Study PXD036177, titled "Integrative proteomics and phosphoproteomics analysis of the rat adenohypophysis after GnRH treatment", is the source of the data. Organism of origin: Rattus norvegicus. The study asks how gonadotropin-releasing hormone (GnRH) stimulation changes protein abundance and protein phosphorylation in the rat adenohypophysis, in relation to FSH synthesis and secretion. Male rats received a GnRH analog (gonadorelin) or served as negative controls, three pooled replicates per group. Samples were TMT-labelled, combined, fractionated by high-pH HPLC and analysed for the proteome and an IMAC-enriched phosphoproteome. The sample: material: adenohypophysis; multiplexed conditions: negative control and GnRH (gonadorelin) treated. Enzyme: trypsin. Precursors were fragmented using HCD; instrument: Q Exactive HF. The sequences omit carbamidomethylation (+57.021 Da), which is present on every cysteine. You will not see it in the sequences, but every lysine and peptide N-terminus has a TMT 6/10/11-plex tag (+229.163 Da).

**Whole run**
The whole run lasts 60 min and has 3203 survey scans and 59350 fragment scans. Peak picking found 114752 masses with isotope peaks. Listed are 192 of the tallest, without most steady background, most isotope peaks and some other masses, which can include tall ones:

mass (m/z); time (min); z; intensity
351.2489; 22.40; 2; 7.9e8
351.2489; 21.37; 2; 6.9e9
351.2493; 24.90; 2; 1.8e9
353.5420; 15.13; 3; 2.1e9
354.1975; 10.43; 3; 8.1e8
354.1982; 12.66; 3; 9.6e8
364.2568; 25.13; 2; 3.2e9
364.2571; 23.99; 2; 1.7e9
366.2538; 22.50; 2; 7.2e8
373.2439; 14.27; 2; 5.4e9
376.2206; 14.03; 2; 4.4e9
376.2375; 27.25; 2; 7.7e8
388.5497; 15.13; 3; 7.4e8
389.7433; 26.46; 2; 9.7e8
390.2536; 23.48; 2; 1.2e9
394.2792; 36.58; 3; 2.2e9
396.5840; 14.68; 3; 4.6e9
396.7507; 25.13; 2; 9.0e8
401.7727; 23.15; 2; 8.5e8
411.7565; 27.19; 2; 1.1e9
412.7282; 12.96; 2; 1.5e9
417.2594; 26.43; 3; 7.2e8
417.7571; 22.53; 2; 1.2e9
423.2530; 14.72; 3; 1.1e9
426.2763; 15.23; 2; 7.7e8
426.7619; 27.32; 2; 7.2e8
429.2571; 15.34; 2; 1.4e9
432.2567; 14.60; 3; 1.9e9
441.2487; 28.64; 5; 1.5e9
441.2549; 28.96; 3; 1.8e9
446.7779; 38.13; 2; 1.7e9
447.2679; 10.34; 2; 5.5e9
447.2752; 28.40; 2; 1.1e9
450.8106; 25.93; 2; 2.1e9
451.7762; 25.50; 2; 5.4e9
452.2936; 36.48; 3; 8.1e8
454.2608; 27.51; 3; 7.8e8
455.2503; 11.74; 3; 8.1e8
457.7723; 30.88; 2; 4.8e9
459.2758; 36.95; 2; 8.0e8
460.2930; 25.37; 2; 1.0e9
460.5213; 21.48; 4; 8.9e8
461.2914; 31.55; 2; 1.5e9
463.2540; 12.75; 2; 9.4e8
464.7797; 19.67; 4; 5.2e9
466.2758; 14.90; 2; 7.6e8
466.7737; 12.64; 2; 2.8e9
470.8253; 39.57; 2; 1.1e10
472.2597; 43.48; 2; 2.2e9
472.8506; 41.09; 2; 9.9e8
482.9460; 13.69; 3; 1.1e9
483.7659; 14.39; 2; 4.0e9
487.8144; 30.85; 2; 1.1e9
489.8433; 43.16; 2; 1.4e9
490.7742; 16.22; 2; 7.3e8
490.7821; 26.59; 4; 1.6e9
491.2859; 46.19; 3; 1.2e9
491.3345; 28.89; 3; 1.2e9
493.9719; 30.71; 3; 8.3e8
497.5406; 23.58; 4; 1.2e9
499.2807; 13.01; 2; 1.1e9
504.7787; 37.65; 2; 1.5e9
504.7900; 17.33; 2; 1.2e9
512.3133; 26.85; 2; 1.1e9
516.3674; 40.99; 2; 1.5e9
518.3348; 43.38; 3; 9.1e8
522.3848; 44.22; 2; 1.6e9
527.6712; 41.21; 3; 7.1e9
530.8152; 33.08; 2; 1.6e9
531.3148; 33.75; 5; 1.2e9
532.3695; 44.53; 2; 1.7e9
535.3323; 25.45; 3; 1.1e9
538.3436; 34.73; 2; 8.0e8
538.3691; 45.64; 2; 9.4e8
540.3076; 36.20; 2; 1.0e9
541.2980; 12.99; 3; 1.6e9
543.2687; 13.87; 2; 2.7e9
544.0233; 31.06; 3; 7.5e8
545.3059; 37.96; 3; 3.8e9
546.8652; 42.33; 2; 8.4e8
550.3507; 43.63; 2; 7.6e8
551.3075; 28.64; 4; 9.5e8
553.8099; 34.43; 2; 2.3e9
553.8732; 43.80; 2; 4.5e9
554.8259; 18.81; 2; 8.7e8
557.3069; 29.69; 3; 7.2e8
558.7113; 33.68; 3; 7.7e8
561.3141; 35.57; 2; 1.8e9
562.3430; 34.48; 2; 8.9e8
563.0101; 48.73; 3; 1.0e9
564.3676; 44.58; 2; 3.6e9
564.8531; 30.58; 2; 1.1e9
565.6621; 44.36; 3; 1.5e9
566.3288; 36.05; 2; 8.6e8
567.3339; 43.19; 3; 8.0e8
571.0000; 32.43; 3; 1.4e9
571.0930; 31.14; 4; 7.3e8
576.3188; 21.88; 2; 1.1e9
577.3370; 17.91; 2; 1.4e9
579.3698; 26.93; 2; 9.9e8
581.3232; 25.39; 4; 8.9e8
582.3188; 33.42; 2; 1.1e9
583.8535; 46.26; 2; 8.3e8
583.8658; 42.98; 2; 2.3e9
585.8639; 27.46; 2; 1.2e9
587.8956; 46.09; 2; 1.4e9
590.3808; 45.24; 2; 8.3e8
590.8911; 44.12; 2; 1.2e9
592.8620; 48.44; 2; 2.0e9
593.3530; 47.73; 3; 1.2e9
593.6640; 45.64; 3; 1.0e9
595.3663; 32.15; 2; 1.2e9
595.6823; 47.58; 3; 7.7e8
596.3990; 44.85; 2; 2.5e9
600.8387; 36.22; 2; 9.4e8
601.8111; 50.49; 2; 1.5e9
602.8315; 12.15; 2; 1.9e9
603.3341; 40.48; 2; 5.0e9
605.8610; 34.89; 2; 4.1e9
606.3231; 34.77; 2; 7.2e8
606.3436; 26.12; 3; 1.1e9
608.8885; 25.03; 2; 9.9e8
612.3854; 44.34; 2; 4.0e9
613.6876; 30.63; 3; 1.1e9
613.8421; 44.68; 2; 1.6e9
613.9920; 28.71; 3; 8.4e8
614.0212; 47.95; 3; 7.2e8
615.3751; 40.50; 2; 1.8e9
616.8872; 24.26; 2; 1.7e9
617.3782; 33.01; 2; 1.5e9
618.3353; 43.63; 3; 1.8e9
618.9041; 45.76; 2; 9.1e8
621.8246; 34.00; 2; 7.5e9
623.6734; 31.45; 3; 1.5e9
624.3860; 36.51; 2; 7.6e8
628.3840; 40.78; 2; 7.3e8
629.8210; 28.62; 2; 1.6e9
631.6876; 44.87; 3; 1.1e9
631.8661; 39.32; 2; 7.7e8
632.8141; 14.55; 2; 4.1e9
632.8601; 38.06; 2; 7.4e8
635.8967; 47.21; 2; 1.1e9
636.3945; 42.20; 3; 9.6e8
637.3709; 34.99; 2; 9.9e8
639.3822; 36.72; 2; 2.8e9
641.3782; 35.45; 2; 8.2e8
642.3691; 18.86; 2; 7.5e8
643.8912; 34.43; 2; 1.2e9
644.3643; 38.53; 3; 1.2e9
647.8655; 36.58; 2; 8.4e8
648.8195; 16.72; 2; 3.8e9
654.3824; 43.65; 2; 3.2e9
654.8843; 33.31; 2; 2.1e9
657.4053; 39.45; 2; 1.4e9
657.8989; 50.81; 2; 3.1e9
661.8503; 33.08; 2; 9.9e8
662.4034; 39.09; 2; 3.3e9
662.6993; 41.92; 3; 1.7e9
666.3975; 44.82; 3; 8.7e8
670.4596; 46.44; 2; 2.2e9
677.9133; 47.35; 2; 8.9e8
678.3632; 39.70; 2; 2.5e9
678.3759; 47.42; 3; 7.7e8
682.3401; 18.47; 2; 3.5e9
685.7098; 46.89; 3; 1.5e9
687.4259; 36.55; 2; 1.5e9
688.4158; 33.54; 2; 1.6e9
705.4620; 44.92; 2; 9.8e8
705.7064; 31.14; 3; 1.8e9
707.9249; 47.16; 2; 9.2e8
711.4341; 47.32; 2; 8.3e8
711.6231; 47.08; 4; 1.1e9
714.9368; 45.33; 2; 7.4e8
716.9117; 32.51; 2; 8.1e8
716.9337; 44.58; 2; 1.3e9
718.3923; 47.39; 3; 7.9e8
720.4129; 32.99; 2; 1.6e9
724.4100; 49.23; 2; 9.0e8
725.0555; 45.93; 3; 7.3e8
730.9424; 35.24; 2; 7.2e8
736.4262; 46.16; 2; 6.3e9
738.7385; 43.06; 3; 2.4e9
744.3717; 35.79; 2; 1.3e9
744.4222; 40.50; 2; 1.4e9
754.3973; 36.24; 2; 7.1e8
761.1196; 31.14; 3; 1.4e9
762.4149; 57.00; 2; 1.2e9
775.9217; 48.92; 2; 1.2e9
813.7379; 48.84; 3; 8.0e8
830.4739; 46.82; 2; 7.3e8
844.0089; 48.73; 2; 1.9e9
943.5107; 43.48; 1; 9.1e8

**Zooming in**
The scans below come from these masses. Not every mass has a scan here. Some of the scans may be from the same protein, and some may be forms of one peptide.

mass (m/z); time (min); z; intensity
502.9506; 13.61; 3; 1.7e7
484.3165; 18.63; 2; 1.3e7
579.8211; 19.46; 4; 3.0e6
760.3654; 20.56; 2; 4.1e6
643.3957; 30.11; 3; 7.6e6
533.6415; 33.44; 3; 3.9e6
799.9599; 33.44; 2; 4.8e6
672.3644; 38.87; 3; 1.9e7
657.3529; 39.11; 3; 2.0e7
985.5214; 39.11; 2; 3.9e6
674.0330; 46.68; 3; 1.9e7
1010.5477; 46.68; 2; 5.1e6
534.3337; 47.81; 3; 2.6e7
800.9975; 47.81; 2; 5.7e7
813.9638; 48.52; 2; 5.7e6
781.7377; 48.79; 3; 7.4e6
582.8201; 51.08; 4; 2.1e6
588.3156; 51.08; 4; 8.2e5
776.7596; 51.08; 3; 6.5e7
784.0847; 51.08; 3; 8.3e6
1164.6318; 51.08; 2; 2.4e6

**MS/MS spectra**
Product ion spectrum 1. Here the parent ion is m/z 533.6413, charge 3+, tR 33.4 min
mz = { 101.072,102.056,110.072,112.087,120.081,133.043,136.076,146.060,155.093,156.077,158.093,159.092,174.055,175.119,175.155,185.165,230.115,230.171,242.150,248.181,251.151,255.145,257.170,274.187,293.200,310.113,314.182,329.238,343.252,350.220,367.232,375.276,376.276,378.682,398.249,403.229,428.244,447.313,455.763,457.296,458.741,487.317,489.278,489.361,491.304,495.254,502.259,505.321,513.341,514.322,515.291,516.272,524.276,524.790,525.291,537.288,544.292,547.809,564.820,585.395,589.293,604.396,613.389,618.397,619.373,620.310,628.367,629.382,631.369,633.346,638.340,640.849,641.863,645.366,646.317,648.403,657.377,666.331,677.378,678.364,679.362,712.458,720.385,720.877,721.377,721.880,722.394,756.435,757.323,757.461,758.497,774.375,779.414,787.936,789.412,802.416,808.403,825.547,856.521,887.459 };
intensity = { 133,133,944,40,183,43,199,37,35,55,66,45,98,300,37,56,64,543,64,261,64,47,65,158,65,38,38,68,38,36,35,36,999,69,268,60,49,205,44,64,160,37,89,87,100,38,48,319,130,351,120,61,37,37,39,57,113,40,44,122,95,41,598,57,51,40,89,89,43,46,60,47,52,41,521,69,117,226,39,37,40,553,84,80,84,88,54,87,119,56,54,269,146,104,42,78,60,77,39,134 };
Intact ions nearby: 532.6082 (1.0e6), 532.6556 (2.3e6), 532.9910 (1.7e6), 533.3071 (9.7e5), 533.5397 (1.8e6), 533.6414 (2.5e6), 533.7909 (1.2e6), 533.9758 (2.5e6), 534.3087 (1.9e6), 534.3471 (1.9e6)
Marked peaks:
101.072,Imm-Q
102.056,Imm-E
112.087,Imm-R-NH3
158.093,y1-NH3
175.119,y1
230.171,whole tag
274.187,y2
329.238,b1
378.682,y7-H2O 2+
403.229,y3
457.296,b2
514.322,b3
585.395,a4
589.293,y5
613.389,b4
646.317,y6
712.458,b5
774.375,y7
825.547,b6
887.459,y8
Candidates:
1) VQGVVLQGGEEVR (0.99)
From: Pyridine nucleotide-disulfide oxidoreductase domain-containing protein 2 (Pyroxd2, Q68FT3)

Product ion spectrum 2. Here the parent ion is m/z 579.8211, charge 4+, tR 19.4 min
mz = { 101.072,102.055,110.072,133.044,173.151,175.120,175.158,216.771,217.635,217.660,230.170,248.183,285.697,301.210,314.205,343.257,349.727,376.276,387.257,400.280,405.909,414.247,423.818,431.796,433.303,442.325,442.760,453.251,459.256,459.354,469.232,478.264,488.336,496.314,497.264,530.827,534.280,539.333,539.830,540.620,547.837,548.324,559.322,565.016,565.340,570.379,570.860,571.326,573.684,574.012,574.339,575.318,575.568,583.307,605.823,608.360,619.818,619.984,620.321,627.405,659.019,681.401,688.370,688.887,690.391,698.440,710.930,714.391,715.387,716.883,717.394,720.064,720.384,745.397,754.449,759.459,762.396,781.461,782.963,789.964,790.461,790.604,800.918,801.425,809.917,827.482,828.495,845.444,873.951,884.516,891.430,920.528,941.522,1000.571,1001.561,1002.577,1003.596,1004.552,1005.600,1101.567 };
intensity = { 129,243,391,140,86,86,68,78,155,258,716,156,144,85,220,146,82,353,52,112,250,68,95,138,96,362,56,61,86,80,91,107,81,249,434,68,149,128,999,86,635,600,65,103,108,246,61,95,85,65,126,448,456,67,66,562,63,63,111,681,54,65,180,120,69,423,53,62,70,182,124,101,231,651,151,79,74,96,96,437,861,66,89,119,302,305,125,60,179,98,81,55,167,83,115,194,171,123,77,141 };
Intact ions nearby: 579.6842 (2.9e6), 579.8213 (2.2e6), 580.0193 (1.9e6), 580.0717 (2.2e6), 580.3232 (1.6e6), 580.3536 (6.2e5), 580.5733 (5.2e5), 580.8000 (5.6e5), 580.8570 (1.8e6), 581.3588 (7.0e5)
Marked peaks:
101.072,Imm-Q
102.055,Imm-E
110.072,Imm-H
133.044,Imm-C(cam)
230.170,whole tag
343.257,b1
376.276,y1
405.909,y6 3+
431.796,y3 2+
442.325,b2
459.256,y7 3+
478.264,y8 3+
496.314,y4 2+
497.264,y9 3+
530.827,y5-H2O 2+
539.830,y5 2+
570.379,b3
574.339,internal SEK
575.318,parent-H2O 4+
575.568,parent-NH3 4+
608.360,y6 2+
619.818,b10 2+
627.405,b4
681.401,b5-NH3
688.370,y7 2+
698.440,b5
716.883,y8 2+
745.397,y9 2+
800.918,y10-H2O 2+
801.425,y10-H2O 2+ isotope
809.917,y10 2+
827.482,b6
845.444,y11 2+
873.951,y12 2+
884.516,b7
941.522,b8
1101.567,b9
Candidates:
1) LVQGAEGGCHSEKEK (0.99)
From: HID1 domain containing (Hid1, D4A0C3)

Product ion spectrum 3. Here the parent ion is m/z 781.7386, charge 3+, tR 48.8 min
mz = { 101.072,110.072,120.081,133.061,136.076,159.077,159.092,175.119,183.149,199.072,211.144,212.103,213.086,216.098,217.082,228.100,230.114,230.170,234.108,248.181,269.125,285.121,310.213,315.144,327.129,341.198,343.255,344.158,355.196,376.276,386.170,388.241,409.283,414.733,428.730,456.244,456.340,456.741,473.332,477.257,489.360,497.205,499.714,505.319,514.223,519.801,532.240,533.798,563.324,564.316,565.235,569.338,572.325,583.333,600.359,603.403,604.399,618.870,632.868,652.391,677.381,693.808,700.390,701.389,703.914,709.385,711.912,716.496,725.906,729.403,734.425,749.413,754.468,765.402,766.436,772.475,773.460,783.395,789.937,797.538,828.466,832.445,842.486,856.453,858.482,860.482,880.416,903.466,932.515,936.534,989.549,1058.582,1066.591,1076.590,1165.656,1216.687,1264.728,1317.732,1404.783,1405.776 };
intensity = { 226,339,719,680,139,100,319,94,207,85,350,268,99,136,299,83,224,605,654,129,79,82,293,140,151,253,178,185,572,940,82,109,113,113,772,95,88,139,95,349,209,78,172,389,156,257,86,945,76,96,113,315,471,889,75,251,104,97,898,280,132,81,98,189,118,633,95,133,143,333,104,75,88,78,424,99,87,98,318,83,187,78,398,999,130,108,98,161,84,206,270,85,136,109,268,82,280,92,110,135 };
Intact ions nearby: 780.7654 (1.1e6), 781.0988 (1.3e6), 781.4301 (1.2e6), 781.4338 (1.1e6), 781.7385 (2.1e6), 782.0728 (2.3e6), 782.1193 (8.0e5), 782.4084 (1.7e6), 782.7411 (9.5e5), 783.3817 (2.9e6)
Marked peaks:
101.072,Imm-Q
110.072,Imm-H
120.081,Imm-F
133.061,y1
159.077,internal TG
159.092,Imm-W
183.149,internal PL-CO
211.144,internal PL
212.103,internal QT-H2O
216.098,y2-H2O
217.082,y2-NH3
230.114,internal QT
230.170,whole tag
234.108,y2
310.213,internal PLV
315.144,internal WQ
343.255,b1
344.158,y3-H2O
355.196,b4 2+
409.283,internal PLVV
428.730,b5 2+
477.257,b6 2+
533.798,b7 2+
572.325,b3
583.333,b8 2+
632.868,b9 2+
709.385,b4
725.906,b10 2+
789.937,b11 2+
856.453,b5
1066.591,b7
1165.656,b8
1264.728,b9
Candidates:
1) LNDHFPLVVWQTGSGTQTN (0.99)
From: Fumarate hydratase, mitochondrial (Fh, P14408)

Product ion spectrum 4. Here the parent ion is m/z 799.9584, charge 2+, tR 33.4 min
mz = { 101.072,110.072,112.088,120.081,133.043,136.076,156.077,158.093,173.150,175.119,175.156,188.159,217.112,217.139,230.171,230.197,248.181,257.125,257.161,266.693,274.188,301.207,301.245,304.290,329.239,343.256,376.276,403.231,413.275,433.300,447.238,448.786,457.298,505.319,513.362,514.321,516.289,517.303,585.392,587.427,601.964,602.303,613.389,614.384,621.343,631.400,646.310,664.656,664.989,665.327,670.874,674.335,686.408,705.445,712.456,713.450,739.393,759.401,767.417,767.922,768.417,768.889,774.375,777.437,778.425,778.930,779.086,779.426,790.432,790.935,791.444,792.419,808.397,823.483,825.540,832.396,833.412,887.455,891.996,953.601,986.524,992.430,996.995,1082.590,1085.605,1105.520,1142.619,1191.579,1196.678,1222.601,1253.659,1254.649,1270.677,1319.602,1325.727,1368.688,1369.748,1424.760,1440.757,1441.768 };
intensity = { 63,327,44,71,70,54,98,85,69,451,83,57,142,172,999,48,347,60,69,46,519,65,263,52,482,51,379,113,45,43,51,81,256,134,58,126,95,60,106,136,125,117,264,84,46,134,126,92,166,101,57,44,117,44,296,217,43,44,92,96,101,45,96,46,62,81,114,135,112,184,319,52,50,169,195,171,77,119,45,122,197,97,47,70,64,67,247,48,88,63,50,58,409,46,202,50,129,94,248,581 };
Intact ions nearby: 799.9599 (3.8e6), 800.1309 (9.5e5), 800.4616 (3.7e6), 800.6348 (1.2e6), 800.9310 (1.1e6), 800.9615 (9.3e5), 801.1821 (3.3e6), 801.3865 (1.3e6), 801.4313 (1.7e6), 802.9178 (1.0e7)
The same neutral mass as scan 1, in a different charge state and at about the same time. Recurring here: scan 1's b5, b6, y1, y2, y3, y6, y7 and y8.
Marked peaks:
101.072,Imm-Q
112.088,Imm-R-NH3
158.093,y1-NH3
175.119,y1
230.171,whole tag
257.161,y2-NH3
274.188,y2
301.245,a1
329.239,b1
403.231,y3
457.298,b2
514.321,b3
585.392,a4
613.389,b4
646.310,y6
712.456,b5
774.375,y7
791.444,parent-NH3 2+
825.540,b6
887.455,y8
953.601,b7
986.524,y9
1085.605,y10
1142.619,y11
1196.678,b10
1253.659,y12-NH3
1270.677,y12
1325.727,b11
Candidates:
1) VQGVVLQGGEEVR (0.99)
From: Pyridine nucleotide-disulfide oxidoreductase domain-containing protein 2 (Pyroxd2, Q68FT3)

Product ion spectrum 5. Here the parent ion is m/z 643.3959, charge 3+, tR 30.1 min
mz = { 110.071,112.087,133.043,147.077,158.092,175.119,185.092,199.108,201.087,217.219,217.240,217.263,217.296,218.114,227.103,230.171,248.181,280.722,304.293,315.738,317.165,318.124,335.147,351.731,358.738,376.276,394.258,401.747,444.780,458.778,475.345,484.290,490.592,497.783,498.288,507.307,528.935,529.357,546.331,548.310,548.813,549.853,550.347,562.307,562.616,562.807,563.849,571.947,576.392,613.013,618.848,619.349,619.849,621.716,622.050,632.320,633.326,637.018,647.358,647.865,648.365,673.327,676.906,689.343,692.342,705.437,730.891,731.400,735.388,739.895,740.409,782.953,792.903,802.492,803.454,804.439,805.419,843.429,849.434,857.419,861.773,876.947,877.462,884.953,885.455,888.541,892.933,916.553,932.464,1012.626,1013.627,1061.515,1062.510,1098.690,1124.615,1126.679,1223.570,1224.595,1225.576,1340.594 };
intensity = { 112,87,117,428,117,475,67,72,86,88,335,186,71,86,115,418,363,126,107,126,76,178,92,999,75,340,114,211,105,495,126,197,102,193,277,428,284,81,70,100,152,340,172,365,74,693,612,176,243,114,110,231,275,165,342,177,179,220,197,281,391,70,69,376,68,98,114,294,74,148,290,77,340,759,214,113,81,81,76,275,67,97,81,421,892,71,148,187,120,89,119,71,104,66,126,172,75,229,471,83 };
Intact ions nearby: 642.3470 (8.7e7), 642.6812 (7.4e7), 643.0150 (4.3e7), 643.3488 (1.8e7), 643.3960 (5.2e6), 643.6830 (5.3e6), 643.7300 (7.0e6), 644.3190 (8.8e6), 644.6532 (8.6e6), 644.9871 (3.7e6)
Marked peaks:
230.171,whole tag
358.738,b2 2+
376.276,y1
394.258,b3 2+
401.747,y5 2+
458.778,b4 2+
475.345,y2
507.307,b5 2+
563.849,b6 2+
576.392,y3
705.437,y4
802.492,y5
916.553,b4
1012.626,y7
Candidates:
1) KEAEPLPETVK (0.99)
From: Mediator of RNA polymerase II transcription subunit 6 (Med6, A0ABZ3NNJ8)

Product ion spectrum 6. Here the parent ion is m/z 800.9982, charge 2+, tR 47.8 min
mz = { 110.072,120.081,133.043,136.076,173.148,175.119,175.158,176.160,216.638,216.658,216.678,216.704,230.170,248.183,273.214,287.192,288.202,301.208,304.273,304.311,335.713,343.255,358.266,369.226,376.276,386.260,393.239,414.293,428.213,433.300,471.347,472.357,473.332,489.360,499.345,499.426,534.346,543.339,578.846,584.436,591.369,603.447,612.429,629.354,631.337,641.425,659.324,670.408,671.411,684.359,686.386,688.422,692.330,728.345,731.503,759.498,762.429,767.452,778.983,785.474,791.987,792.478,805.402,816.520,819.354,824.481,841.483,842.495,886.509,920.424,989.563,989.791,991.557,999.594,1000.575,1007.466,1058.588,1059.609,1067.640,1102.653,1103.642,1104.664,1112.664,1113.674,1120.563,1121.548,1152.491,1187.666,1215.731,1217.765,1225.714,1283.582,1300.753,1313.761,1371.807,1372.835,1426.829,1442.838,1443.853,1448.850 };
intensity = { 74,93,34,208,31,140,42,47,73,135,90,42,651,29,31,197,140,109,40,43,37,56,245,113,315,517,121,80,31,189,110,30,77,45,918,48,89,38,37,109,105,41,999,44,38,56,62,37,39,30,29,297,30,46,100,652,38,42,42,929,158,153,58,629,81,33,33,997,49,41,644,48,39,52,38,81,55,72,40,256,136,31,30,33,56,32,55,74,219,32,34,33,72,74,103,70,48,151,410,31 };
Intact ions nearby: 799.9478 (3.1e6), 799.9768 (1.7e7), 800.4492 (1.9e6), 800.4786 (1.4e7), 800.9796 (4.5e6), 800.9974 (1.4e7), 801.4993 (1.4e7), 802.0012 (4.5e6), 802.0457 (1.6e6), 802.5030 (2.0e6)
Marked peaks:
120.081,Imm-F
230.170,whole tag
287.192,b1
358.266,a2
376.276,y1
386.260,b2
393.239,y6 2+
433.300,y2
471.347,a3
499.345,b3
534.346,y3
584.436,a4
591.369,y4
612.429,b4
670.408,y5-H2O
688.422,y5
731.503,a5
759.498,b5
785.474,y6
791.987,parent-H2O 2+
792.478,parent-NH3 2+
816.520,b6
824.481,y7-H2O
842.495,y7
989.563,y8
1067.640,b9
1102.653,y9
1215.731,y10
1225.714,b11
Candidates:
1) GVLLFGPPGTGK (0.99)
From: 26S proteasome regulatory subunit 7 (Psmc2, Q63347)
Apparently also in the isolation window: DGEGACYTSLISDICYPPR, 3+, precursor 801.71. Ions: y1 175.119, y3 369.226, b5 659.324, y6 805.402, b6 819.354, y8 1007.466, b10 1283.582

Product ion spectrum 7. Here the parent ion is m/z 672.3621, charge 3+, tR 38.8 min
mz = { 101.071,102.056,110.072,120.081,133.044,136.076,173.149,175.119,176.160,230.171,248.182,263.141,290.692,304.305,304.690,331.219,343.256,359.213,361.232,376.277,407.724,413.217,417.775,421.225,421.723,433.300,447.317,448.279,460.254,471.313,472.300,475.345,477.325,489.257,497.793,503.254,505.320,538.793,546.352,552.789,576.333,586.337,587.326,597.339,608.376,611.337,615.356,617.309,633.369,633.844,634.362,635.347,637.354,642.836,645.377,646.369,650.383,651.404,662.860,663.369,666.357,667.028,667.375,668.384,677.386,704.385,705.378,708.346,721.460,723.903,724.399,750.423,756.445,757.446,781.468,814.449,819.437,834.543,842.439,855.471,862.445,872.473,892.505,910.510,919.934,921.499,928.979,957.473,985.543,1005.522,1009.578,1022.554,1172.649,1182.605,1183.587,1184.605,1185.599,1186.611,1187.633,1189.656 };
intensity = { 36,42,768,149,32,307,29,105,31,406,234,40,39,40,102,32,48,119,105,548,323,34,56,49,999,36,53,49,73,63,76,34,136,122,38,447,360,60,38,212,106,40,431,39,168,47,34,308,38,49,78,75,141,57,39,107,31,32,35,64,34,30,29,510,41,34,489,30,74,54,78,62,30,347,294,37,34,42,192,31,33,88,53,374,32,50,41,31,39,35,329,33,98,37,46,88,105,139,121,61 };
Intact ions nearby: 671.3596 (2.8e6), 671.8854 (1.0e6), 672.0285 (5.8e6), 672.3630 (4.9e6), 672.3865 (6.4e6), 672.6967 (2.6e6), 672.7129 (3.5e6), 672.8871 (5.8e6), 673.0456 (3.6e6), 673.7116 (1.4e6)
Marked peaks:
101.071,Imm-Q
102.056,Imm-E
110.072,Imm-H
120.081,Imm-F
136.076,Imm-Y
230.171,whole tag
263.141,internal YV
376.277,y1
421.723,b5 2+
448.279,b2
503.254,b6 2+
505.320,y2
552.789,b7 2+
576.333,b3
617.309,b8 2+
666.357,parent-NH3 3+
668.384,y3
677.386,a4
705.378,b4
781.468,y4
842.439,b5
892.505,y5-H2O
910.510,y5
1009.578,y6
1172.649,y7
Candidates:
1) FAQEHYVELYEK via the M+1 peak (0.99)
From: Retrotransposon-like 1 (Rtl1, M0R9G4)

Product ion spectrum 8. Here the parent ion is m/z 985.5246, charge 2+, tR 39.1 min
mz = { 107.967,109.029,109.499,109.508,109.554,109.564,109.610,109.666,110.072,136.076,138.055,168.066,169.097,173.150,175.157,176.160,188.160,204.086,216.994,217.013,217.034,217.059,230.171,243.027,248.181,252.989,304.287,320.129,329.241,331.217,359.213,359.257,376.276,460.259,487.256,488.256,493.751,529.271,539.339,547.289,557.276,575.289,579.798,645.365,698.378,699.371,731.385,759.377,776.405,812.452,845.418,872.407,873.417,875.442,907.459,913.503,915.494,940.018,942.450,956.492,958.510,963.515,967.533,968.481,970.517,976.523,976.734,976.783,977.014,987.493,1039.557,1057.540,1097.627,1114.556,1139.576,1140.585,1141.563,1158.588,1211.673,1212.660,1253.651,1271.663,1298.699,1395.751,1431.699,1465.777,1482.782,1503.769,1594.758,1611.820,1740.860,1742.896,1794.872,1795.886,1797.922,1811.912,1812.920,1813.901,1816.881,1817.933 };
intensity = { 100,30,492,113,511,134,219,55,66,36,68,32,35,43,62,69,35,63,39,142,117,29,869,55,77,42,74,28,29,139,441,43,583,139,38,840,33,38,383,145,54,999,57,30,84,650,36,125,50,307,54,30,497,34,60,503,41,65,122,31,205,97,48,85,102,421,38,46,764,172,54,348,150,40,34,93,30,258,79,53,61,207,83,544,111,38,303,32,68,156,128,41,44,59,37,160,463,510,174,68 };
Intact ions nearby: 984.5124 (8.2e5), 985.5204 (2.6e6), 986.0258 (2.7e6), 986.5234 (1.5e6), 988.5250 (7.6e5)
Marked peaks:
136.076,Imm-Y
230.171,whole tag
331.217,a1
359.213,b1
376.276,y1
460.259,a2
488.256,b2
539.339,y2
547.289,a3
557.276,b3-H2O
575.289,b3
698.378,y10 2+
699.371,y3
759.377,b5
812.452,y4
845.418,a6
873.417,b6
913.503,y5
968.481,b7-H2O
976.523,parent-H2O 2+
977.014,parent-NH3 2+
1057.540,b8
1097.627,y7
1140.585,b9-H2O
1141.563,b9-NH3
1158.588,b9
1211.673,y8
1253.651,b10-H2O
1271.663,b10
1298.699,y9
1395.751,y10
1431.699,b11
1482.782,y11
1594.758,b12
1611.820,y12
Candidates:
1) EESPSNLATLCYK (0.99)
From: HID1 domain containing (Hid1, D4A0C3)

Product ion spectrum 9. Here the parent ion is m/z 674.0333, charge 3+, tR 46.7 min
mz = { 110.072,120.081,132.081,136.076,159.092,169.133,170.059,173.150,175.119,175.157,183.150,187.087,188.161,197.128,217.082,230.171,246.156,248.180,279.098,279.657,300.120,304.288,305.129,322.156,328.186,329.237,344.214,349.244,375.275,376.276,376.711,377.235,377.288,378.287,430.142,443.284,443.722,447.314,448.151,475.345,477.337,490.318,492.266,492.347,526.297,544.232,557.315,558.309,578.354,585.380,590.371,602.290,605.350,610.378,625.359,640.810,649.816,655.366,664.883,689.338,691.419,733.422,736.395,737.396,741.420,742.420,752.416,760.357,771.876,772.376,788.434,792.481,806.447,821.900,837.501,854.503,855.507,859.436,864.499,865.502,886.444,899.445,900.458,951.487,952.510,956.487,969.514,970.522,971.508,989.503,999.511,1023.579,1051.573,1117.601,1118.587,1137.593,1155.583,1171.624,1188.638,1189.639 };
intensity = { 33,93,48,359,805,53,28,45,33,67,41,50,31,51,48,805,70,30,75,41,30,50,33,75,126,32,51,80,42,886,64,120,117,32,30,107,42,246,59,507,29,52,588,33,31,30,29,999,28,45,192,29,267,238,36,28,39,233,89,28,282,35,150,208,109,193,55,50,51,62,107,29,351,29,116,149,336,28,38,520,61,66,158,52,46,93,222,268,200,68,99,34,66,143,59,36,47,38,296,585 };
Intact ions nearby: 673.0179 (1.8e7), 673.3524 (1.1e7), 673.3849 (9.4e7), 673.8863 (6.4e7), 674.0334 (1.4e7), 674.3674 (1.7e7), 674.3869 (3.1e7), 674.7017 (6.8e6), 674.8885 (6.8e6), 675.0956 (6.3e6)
Marked peaks:
136.076,Imm-Y
159.092,Imm-W
217.082,internal DT
230.171,whole tag
279.098,internal YD
344.214,b1
376.276,y1
443.284,b2
475.345,y2
558.309,b3
590.371,y3
655.366,b4
691.419,y4
752.416,b5
788.434,y5-H2O
806.447,y5
837.501,a6
865.502,b6
951.487,y6-H2O
969.514,y6
970.522,y6 isotope
1023.579,a7
1051.573,b7
1137.593,y7-H2O
1155.583,y7
Candidates:
1) NVDPPIWYDTDVK (0.99)
From: HID1 domain containing (Hid1, D4A0C3)
Apparently also in the isolation window: FNEEHIPDSPFVVPVASPSGDAR, 4+, precursor 674.85. Ions: y1 175.119, y2 246.156, y6 602.290, y8 760.357, y10 956.487, b6 999.511

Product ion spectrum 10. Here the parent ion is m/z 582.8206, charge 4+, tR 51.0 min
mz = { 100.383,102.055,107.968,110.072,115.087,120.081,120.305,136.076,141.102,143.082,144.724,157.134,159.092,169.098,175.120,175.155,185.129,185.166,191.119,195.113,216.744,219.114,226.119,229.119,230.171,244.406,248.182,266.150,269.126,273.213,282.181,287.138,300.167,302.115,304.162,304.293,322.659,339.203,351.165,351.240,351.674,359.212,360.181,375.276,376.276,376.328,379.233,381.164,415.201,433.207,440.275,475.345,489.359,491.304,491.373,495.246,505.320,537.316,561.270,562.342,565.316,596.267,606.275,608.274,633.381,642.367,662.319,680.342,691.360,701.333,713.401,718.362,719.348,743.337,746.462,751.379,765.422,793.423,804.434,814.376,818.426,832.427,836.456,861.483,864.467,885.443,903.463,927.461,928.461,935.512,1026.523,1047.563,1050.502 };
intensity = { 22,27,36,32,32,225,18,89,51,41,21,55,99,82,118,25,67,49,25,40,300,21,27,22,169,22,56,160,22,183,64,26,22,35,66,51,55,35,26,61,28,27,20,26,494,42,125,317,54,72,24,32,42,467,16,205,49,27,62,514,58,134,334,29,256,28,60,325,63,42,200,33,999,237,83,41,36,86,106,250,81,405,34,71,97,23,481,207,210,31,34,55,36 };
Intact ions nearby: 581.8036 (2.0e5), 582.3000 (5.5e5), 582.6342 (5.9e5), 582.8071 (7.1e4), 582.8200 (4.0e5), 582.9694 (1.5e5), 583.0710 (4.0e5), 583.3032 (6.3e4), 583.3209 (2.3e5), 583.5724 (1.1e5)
Marked peaks:
102.055,Imm-E
115.087,internal AA-CO
141.102,internal AP-CO
143.082,internal AA
157.134,internal LA-CO
159.092,Imm-W
169.098,internal AP
185.129,internal LA
195.113,internal PP
229.119,internal DL
230.171,whole tag
266.150,internal APP
282.181,internal LAP
302.115,internal WD
339.203,internal GLAP
359.212,b1
376.276,y1
379.233,internal LAPP
415.201,internal LWD
491.304,y2
561.270,b3
562.342,y3
565.316,internal PPALW
633.381,y4
662.319,b4
680.342,internal PPALWD
701.333,b5-H2O
713.401,y11 2+
719.348,b5
746.462,y5
804.434,a6
832.427,b6
861.483,y6
885.443,b7-H2O
903.463,b7
1047.563,y7
Candidates:
1) ESDTGLAPPALWDLAADK (0.99)
From: 26S proteasome regulatory subunit 7 (Psmc2, Q63347)

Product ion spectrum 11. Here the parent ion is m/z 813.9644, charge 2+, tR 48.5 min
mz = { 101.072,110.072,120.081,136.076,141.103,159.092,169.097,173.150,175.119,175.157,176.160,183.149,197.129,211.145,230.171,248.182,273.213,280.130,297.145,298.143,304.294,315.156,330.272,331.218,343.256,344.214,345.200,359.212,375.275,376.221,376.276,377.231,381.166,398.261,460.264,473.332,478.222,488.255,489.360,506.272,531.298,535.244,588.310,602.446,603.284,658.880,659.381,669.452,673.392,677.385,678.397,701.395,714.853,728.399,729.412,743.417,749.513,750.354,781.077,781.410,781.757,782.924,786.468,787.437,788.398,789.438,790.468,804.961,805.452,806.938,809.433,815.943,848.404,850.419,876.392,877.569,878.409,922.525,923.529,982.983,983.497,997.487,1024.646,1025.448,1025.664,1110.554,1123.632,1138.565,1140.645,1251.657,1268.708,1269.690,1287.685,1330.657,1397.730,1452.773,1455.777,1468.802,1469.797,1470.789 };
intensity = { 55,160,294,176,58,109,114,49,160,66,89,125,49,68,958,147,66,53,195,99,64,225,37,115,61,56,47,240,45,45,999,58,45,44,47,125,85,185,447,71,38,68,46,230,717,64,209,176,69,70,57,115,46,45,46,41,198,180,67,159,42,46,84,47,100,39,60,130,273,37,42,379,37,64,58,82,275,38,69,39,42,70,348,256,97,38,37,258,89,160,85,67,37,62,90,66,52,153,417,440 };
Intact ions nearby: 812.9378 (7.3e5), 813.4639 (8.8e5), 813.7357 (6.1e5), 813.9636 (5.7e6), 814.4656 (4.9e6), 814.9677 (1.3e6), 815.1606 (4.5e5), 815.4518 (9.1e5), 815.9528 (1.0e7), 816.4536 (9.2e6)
Marked peaks:
101.072,Imm-Q
120.081,Imm-F
230.171,whole tag
331.218,a1
359.212,b1
376.276,y1
460.264,a2
488.255,b2
489.360,y2
602.446,y3
603.284,b3
749.513,y4
750.354,b4
804.961,parent-H2O 2+
805.452,parent-NH3 2+
850.419,a5
877.569,y5
878.409,b5
1024.646,y6
1138.565,b7
1251.657,b8
1268.708,y8
Candidates:
1) EEDFQFILK (0.99)
From: HID1 domain containing (Hid1, D4A0C3)

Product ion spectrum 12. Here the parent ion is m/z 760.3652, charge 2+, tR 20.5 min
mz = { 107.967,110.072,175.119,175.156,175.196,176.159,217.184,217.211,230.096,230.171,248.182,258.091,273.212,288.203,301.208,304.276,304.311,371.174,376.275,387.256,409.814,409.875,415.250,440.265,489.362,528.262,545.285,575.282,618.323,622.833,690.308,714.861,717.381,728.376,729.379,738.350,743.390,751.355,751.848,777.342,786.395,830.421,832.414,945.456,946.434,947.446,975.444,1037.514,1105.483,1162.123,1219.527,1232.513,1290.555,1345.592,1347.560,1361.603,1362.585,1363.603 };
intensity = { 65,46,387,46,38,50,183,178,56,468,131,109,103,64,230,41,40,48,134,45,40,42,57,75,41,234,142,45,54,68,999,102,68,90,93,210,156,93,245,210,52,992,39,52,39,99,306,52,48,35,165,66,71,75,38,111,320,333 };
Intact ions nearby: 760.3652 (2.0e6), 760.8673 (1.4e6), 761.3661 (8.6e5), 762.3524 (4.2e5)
Marked peaks:
175.119,y1
230.096,internal PC-CO
230.171,whole tag
258.091,internal PC
273.212,a1
288.203,y2
301.208,b1
371.174,internal PCL
387.256,a2
415.250,b2
528.262,y4-NH3
545.285,y4
575.282,b3
690.308,b4
743.390,y6
751.355,parent-H2O 2+
751.848,parent-NH3 2+
777.342,b5
830.421,y7
945.456,y8
947.446,a7
975.444,b7
1105.483,y9
1219.527,y10
1232.513,b9
Candidates:
1) ANCDSPTPCLR (0.99)
From: Complement C8 alpha chain (C8a, D3ZWD6)

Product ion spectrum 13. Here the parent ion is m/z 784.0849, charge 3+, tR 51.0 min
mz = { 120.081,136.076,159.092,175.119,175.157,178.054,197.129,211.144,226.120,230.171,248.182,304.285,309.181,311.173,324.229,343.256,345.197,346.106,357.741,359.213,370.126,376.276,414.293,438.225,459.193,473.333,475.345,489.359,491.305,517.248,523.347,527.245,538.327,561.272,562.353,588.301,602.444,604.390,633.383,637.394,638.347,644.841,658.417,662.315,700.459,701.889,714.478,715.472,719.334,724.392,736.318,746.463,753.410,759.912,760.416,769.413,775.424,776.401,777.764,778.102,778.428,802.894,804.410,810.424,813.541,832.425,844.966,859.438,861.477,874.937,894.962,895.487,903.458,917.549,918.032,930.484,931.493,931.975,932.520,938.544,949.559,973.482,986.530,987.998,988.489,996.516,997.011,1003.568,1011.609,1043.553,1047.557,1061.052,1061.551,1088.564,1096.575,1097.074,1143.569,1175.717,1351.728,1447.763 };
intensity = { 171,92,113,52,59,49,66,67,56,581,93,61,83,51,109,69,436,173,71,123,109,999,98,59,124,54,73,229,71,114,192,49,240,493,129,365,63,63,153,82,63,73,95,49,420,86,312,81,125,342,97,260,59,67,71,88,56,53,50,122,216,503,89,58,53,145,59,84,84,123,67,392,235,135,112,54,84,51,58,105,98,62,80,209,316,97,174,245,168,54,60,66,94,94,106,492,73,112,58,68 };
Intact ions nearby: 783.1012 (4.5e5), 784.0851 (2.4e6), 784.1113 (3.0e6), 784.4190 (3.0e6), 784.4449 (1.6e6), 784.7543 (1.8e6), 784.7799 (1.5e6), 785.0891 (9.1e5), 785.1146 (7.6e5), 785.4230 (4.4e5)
Marked peaks: no assignments
Candidates: no peptide assigned

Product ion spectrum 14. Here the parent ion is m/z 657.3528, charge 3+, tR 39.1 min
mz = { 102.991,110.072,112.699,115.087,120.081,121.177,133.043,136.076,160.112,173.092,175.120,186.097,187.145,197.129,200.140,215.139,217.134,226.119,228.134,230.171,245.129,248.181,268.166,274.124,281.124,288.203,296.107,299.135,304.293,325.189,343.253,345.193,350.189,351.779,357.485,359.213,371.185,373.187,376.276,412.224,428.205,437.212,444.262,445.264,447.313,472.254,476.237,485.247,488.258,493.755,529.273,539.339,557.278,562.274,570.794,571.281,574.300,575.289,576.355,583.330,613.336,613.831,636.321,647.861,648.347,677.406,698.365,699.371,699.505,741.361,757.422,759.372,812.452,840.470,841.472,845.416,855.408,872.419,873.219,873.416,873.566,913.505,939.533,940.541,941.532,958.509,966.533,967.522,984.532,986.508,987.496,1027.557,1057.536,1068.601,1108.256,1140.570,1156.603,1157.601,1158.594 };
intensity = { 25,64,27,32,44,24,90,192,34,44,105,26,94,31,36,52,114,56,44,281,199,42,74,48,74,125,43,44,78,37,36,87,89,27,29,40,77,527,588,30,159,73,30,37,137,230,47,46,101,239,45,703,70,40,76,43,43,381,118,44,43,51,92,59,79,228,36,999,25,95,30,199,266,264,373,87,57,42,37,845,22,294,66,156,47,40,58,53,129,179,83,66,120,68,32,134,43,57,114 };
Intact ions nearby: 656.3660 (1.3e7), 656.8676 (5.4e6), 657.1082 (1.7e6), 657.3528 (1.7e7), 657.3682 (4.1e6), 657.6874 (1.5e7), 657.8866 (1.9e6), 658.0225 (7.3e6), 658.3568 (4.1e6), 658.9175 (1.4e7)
The same neutral mass as scan 8, in a different charge state and at about the same time. The peaks in common include scan 8's b6, b8, b9, y1, y2, y3, y4 and y5.
Marked peaks:
133.043,Imm-C(cam)
136.076,Imm-Y
173.092,internal AT
187.145,internal TL-CO
197.129,internal TL-H2O
200.140,internal NL-CO
215.139,internal TL
228.134,internal NL
230.171,whole tag
274.124,internal LC
281.124,internal PSN-H2O
299.135,internal PSN
350.189,y3 2+
359.213,b1
376.276,y1
488.258,b2
539.339,y2
557.278,b3-H2O
575.289,b3
699.371,y3
741.361,b5-H2O
759.372,b5
812.452,y4
845.416,a6
855.408,b6-H2O
873.416,b6
913.505,y5
958.509,a7
966.533,y6-H2O
967.522,y6-NH3
984.532,y6
986.508,b7
1057.536,b8
1140.570,b9-H2O
1158.594,b9
Candidates:
1) EESPSNLATLCYK (0.99)
From: HID1 domain containing (Hid1, D4A0C3)

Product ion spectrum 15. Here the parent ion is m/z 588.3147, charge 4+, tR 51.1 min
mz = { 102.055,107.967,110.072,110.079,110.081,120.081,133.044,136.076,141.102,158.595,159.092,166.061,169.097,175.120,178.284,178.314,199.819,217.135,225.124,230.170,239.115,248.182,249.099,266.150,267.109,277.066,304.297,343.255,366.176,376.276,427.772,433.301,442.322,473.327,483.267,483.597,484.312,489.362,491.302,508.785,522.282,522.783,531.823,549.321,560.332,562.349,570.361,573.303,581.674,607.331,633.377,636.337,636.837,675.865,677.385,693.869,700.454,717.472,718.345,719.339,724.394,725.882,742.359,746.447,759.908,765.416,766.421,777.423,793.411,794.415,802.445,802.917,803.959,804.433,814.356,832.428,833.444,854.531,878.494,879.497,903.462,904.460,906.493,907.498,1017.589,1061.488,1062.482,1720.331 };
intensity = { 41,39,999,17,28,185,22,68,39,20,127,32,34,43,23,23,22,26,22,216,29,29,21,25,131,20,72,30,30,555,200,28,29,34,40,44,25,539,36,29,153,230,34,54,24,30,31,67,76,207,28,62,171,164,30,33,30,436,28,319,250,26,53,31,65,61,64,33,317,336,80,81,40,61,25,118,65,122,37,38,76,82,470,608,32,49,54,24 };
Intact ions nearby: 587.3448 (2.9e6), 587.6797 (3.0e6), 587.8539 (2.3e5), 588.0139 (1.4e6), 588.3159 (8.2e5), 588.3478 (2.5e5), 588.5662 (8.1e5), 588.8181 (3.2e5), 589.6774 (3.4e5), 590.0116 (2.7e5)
Against scan 10, this peptide measures about 21.98 Da heavier. Shared peaks include scan 10's b5, b6, b7, y1, y2, y3 and y4. Moved by the same mass, divided by the ion's charge: scan 10's y11 2+ to 724.394.
Marked peaks:
102.055,Imm-E
159.092,Imm-W
230.170,whole tag
376.276,y1
491.302,y2
562.349,y3
633.377,y4
675.865,y10 2+
719.339,b5
724.394,y11 2+
759.908,y12 2+
804.433,a6
832.428,b6
903.462,b7
904.460,b7 isotope
Candidates:
1) ESDTGLAPPALWDLAADK, carrying a sodium ion in place of a proton (+21.982 Da) at an undetermined site (0.90)
From: 26S proteasome regulatory subunit 7 (Psmc2, Q63347)

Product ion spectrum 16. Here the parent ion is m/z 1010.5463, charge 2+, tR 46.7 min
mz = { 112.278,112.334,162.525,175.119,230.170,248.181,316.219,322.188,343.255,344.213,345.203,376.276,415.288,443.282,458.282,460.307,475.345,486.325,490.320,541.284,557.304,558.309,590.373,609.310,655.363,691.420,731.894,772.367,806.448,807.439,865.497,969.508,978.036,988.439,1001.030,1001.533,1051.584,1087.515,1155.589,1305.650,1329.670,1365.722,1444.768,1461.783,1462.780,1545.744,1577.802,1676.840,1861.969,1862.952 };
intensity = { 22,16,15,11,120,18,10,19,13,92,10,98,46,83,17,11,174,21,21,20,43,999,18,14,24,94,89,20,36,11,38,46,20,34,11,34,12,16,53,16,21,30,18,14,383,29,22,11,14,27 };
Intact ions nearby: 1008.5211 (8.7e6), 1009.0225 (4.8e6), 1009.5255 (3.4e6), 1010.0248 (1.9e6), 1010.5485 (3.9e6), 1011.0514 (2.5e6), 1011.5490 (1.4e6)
Same neutral mass as scan 9, in a different charge state and at about the same time. Shared peaks include that scan's b7, y1, y2, y3, y4, y5, y6 and y7.
Marked peaks:
230.170,whole tag
316.219,a1
344.213,b1
376.276,y1
415.288,a2
443.282,b2
475.345,y2
541.284,b3-NH3
558.309,b3
590.373,y3
655.363,b4
691.420,y4
731.894,y10 2+
772.367,internal PPIWYD
806.448,y5
865.497,b6
969.508,y6
1001.533,parent-H2O 2+
1051.584,b7
1155.589,y7
1329.670,b9
1365.722,y9
1444.768,y10-H2O
1462.780,y10
1545.744,b11
1577.802,y11
Candidates:
1) NVDPPIWYDTDVK (0.99)
From: HID1 domain containing (Hid1, D4A0C3)

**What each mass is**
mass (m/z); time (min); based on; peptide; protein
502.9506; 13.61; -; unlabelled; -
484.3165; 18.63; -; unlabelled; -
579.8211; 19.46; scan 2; LVQGAEGGCHSEKEK; Hid1
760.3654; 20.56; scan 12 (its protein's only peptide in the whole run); ANCDSPTPCLR; C8a (rests on one peptide)
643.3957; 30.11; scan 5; KEAEPLPETVK; Med6
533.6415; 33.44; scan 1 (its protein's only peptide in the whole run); VQGVVLQGGEEVR; Pyroxd2 (rests on one peptide)
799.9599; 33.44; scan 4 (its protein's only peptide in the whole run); VQGVVLQGGEEVR; Pyroxd2 (rests on one peptide)
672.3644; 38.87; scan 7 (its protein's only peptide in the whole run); FAQEHYVELYEK via the M+1 peak; Rtl1 (rests on one peptide)
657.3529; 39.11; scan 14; EESPSNLATLCYK; Hid1
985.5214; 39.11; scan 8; EESPSNLATLCYK; Hid1
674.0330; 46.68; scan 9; NVDPPIWYDTDVK; Hid1
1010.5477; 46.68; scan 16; NVDPPIWYDTDVK; Hid1
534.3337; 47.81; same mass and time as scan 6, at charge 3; GVLLFGPPGTGK; Psmc2
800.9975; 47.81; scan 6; GVLLFGPPGTGK; Psmc2
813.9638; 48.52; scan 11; EEDFQFILK; Hid1
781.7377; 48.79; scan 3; LNDHFPLVVWQTGSGTQTN; Fh
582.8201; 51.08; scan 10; ESDTGLAPPALWDLAADK; Psmc2
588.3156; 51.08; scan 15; ESDTGLAPPALWDLAADK, carrying a sodium ion in place of a proton (+21.982 Da) at an undetermined site; Psmc2
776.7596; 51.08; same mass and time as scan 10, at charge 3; ESDTGLAPPALWDLAADK; Psmc2
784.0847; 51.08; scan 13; unlabelled; -
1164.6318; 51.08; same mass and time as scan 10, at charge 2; ESDTGLAPPALWDLAADK; Psmc2

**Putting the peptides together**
- Scans 2, 8, 9, 11, 14 and 16: 4 peptides of HID1 domain containing (Hid1, D4A0C3). These scans cover residues 60-72, 77-91, 335-343 and 769-781 of its 788 residues.
- Scans 6, 10 and 15: 2 peptides of 26S proteasome regulatory subunit 7 (Psmc2, Q63347). These scans cover residues 67-84 and 211-222 of its 433 residues.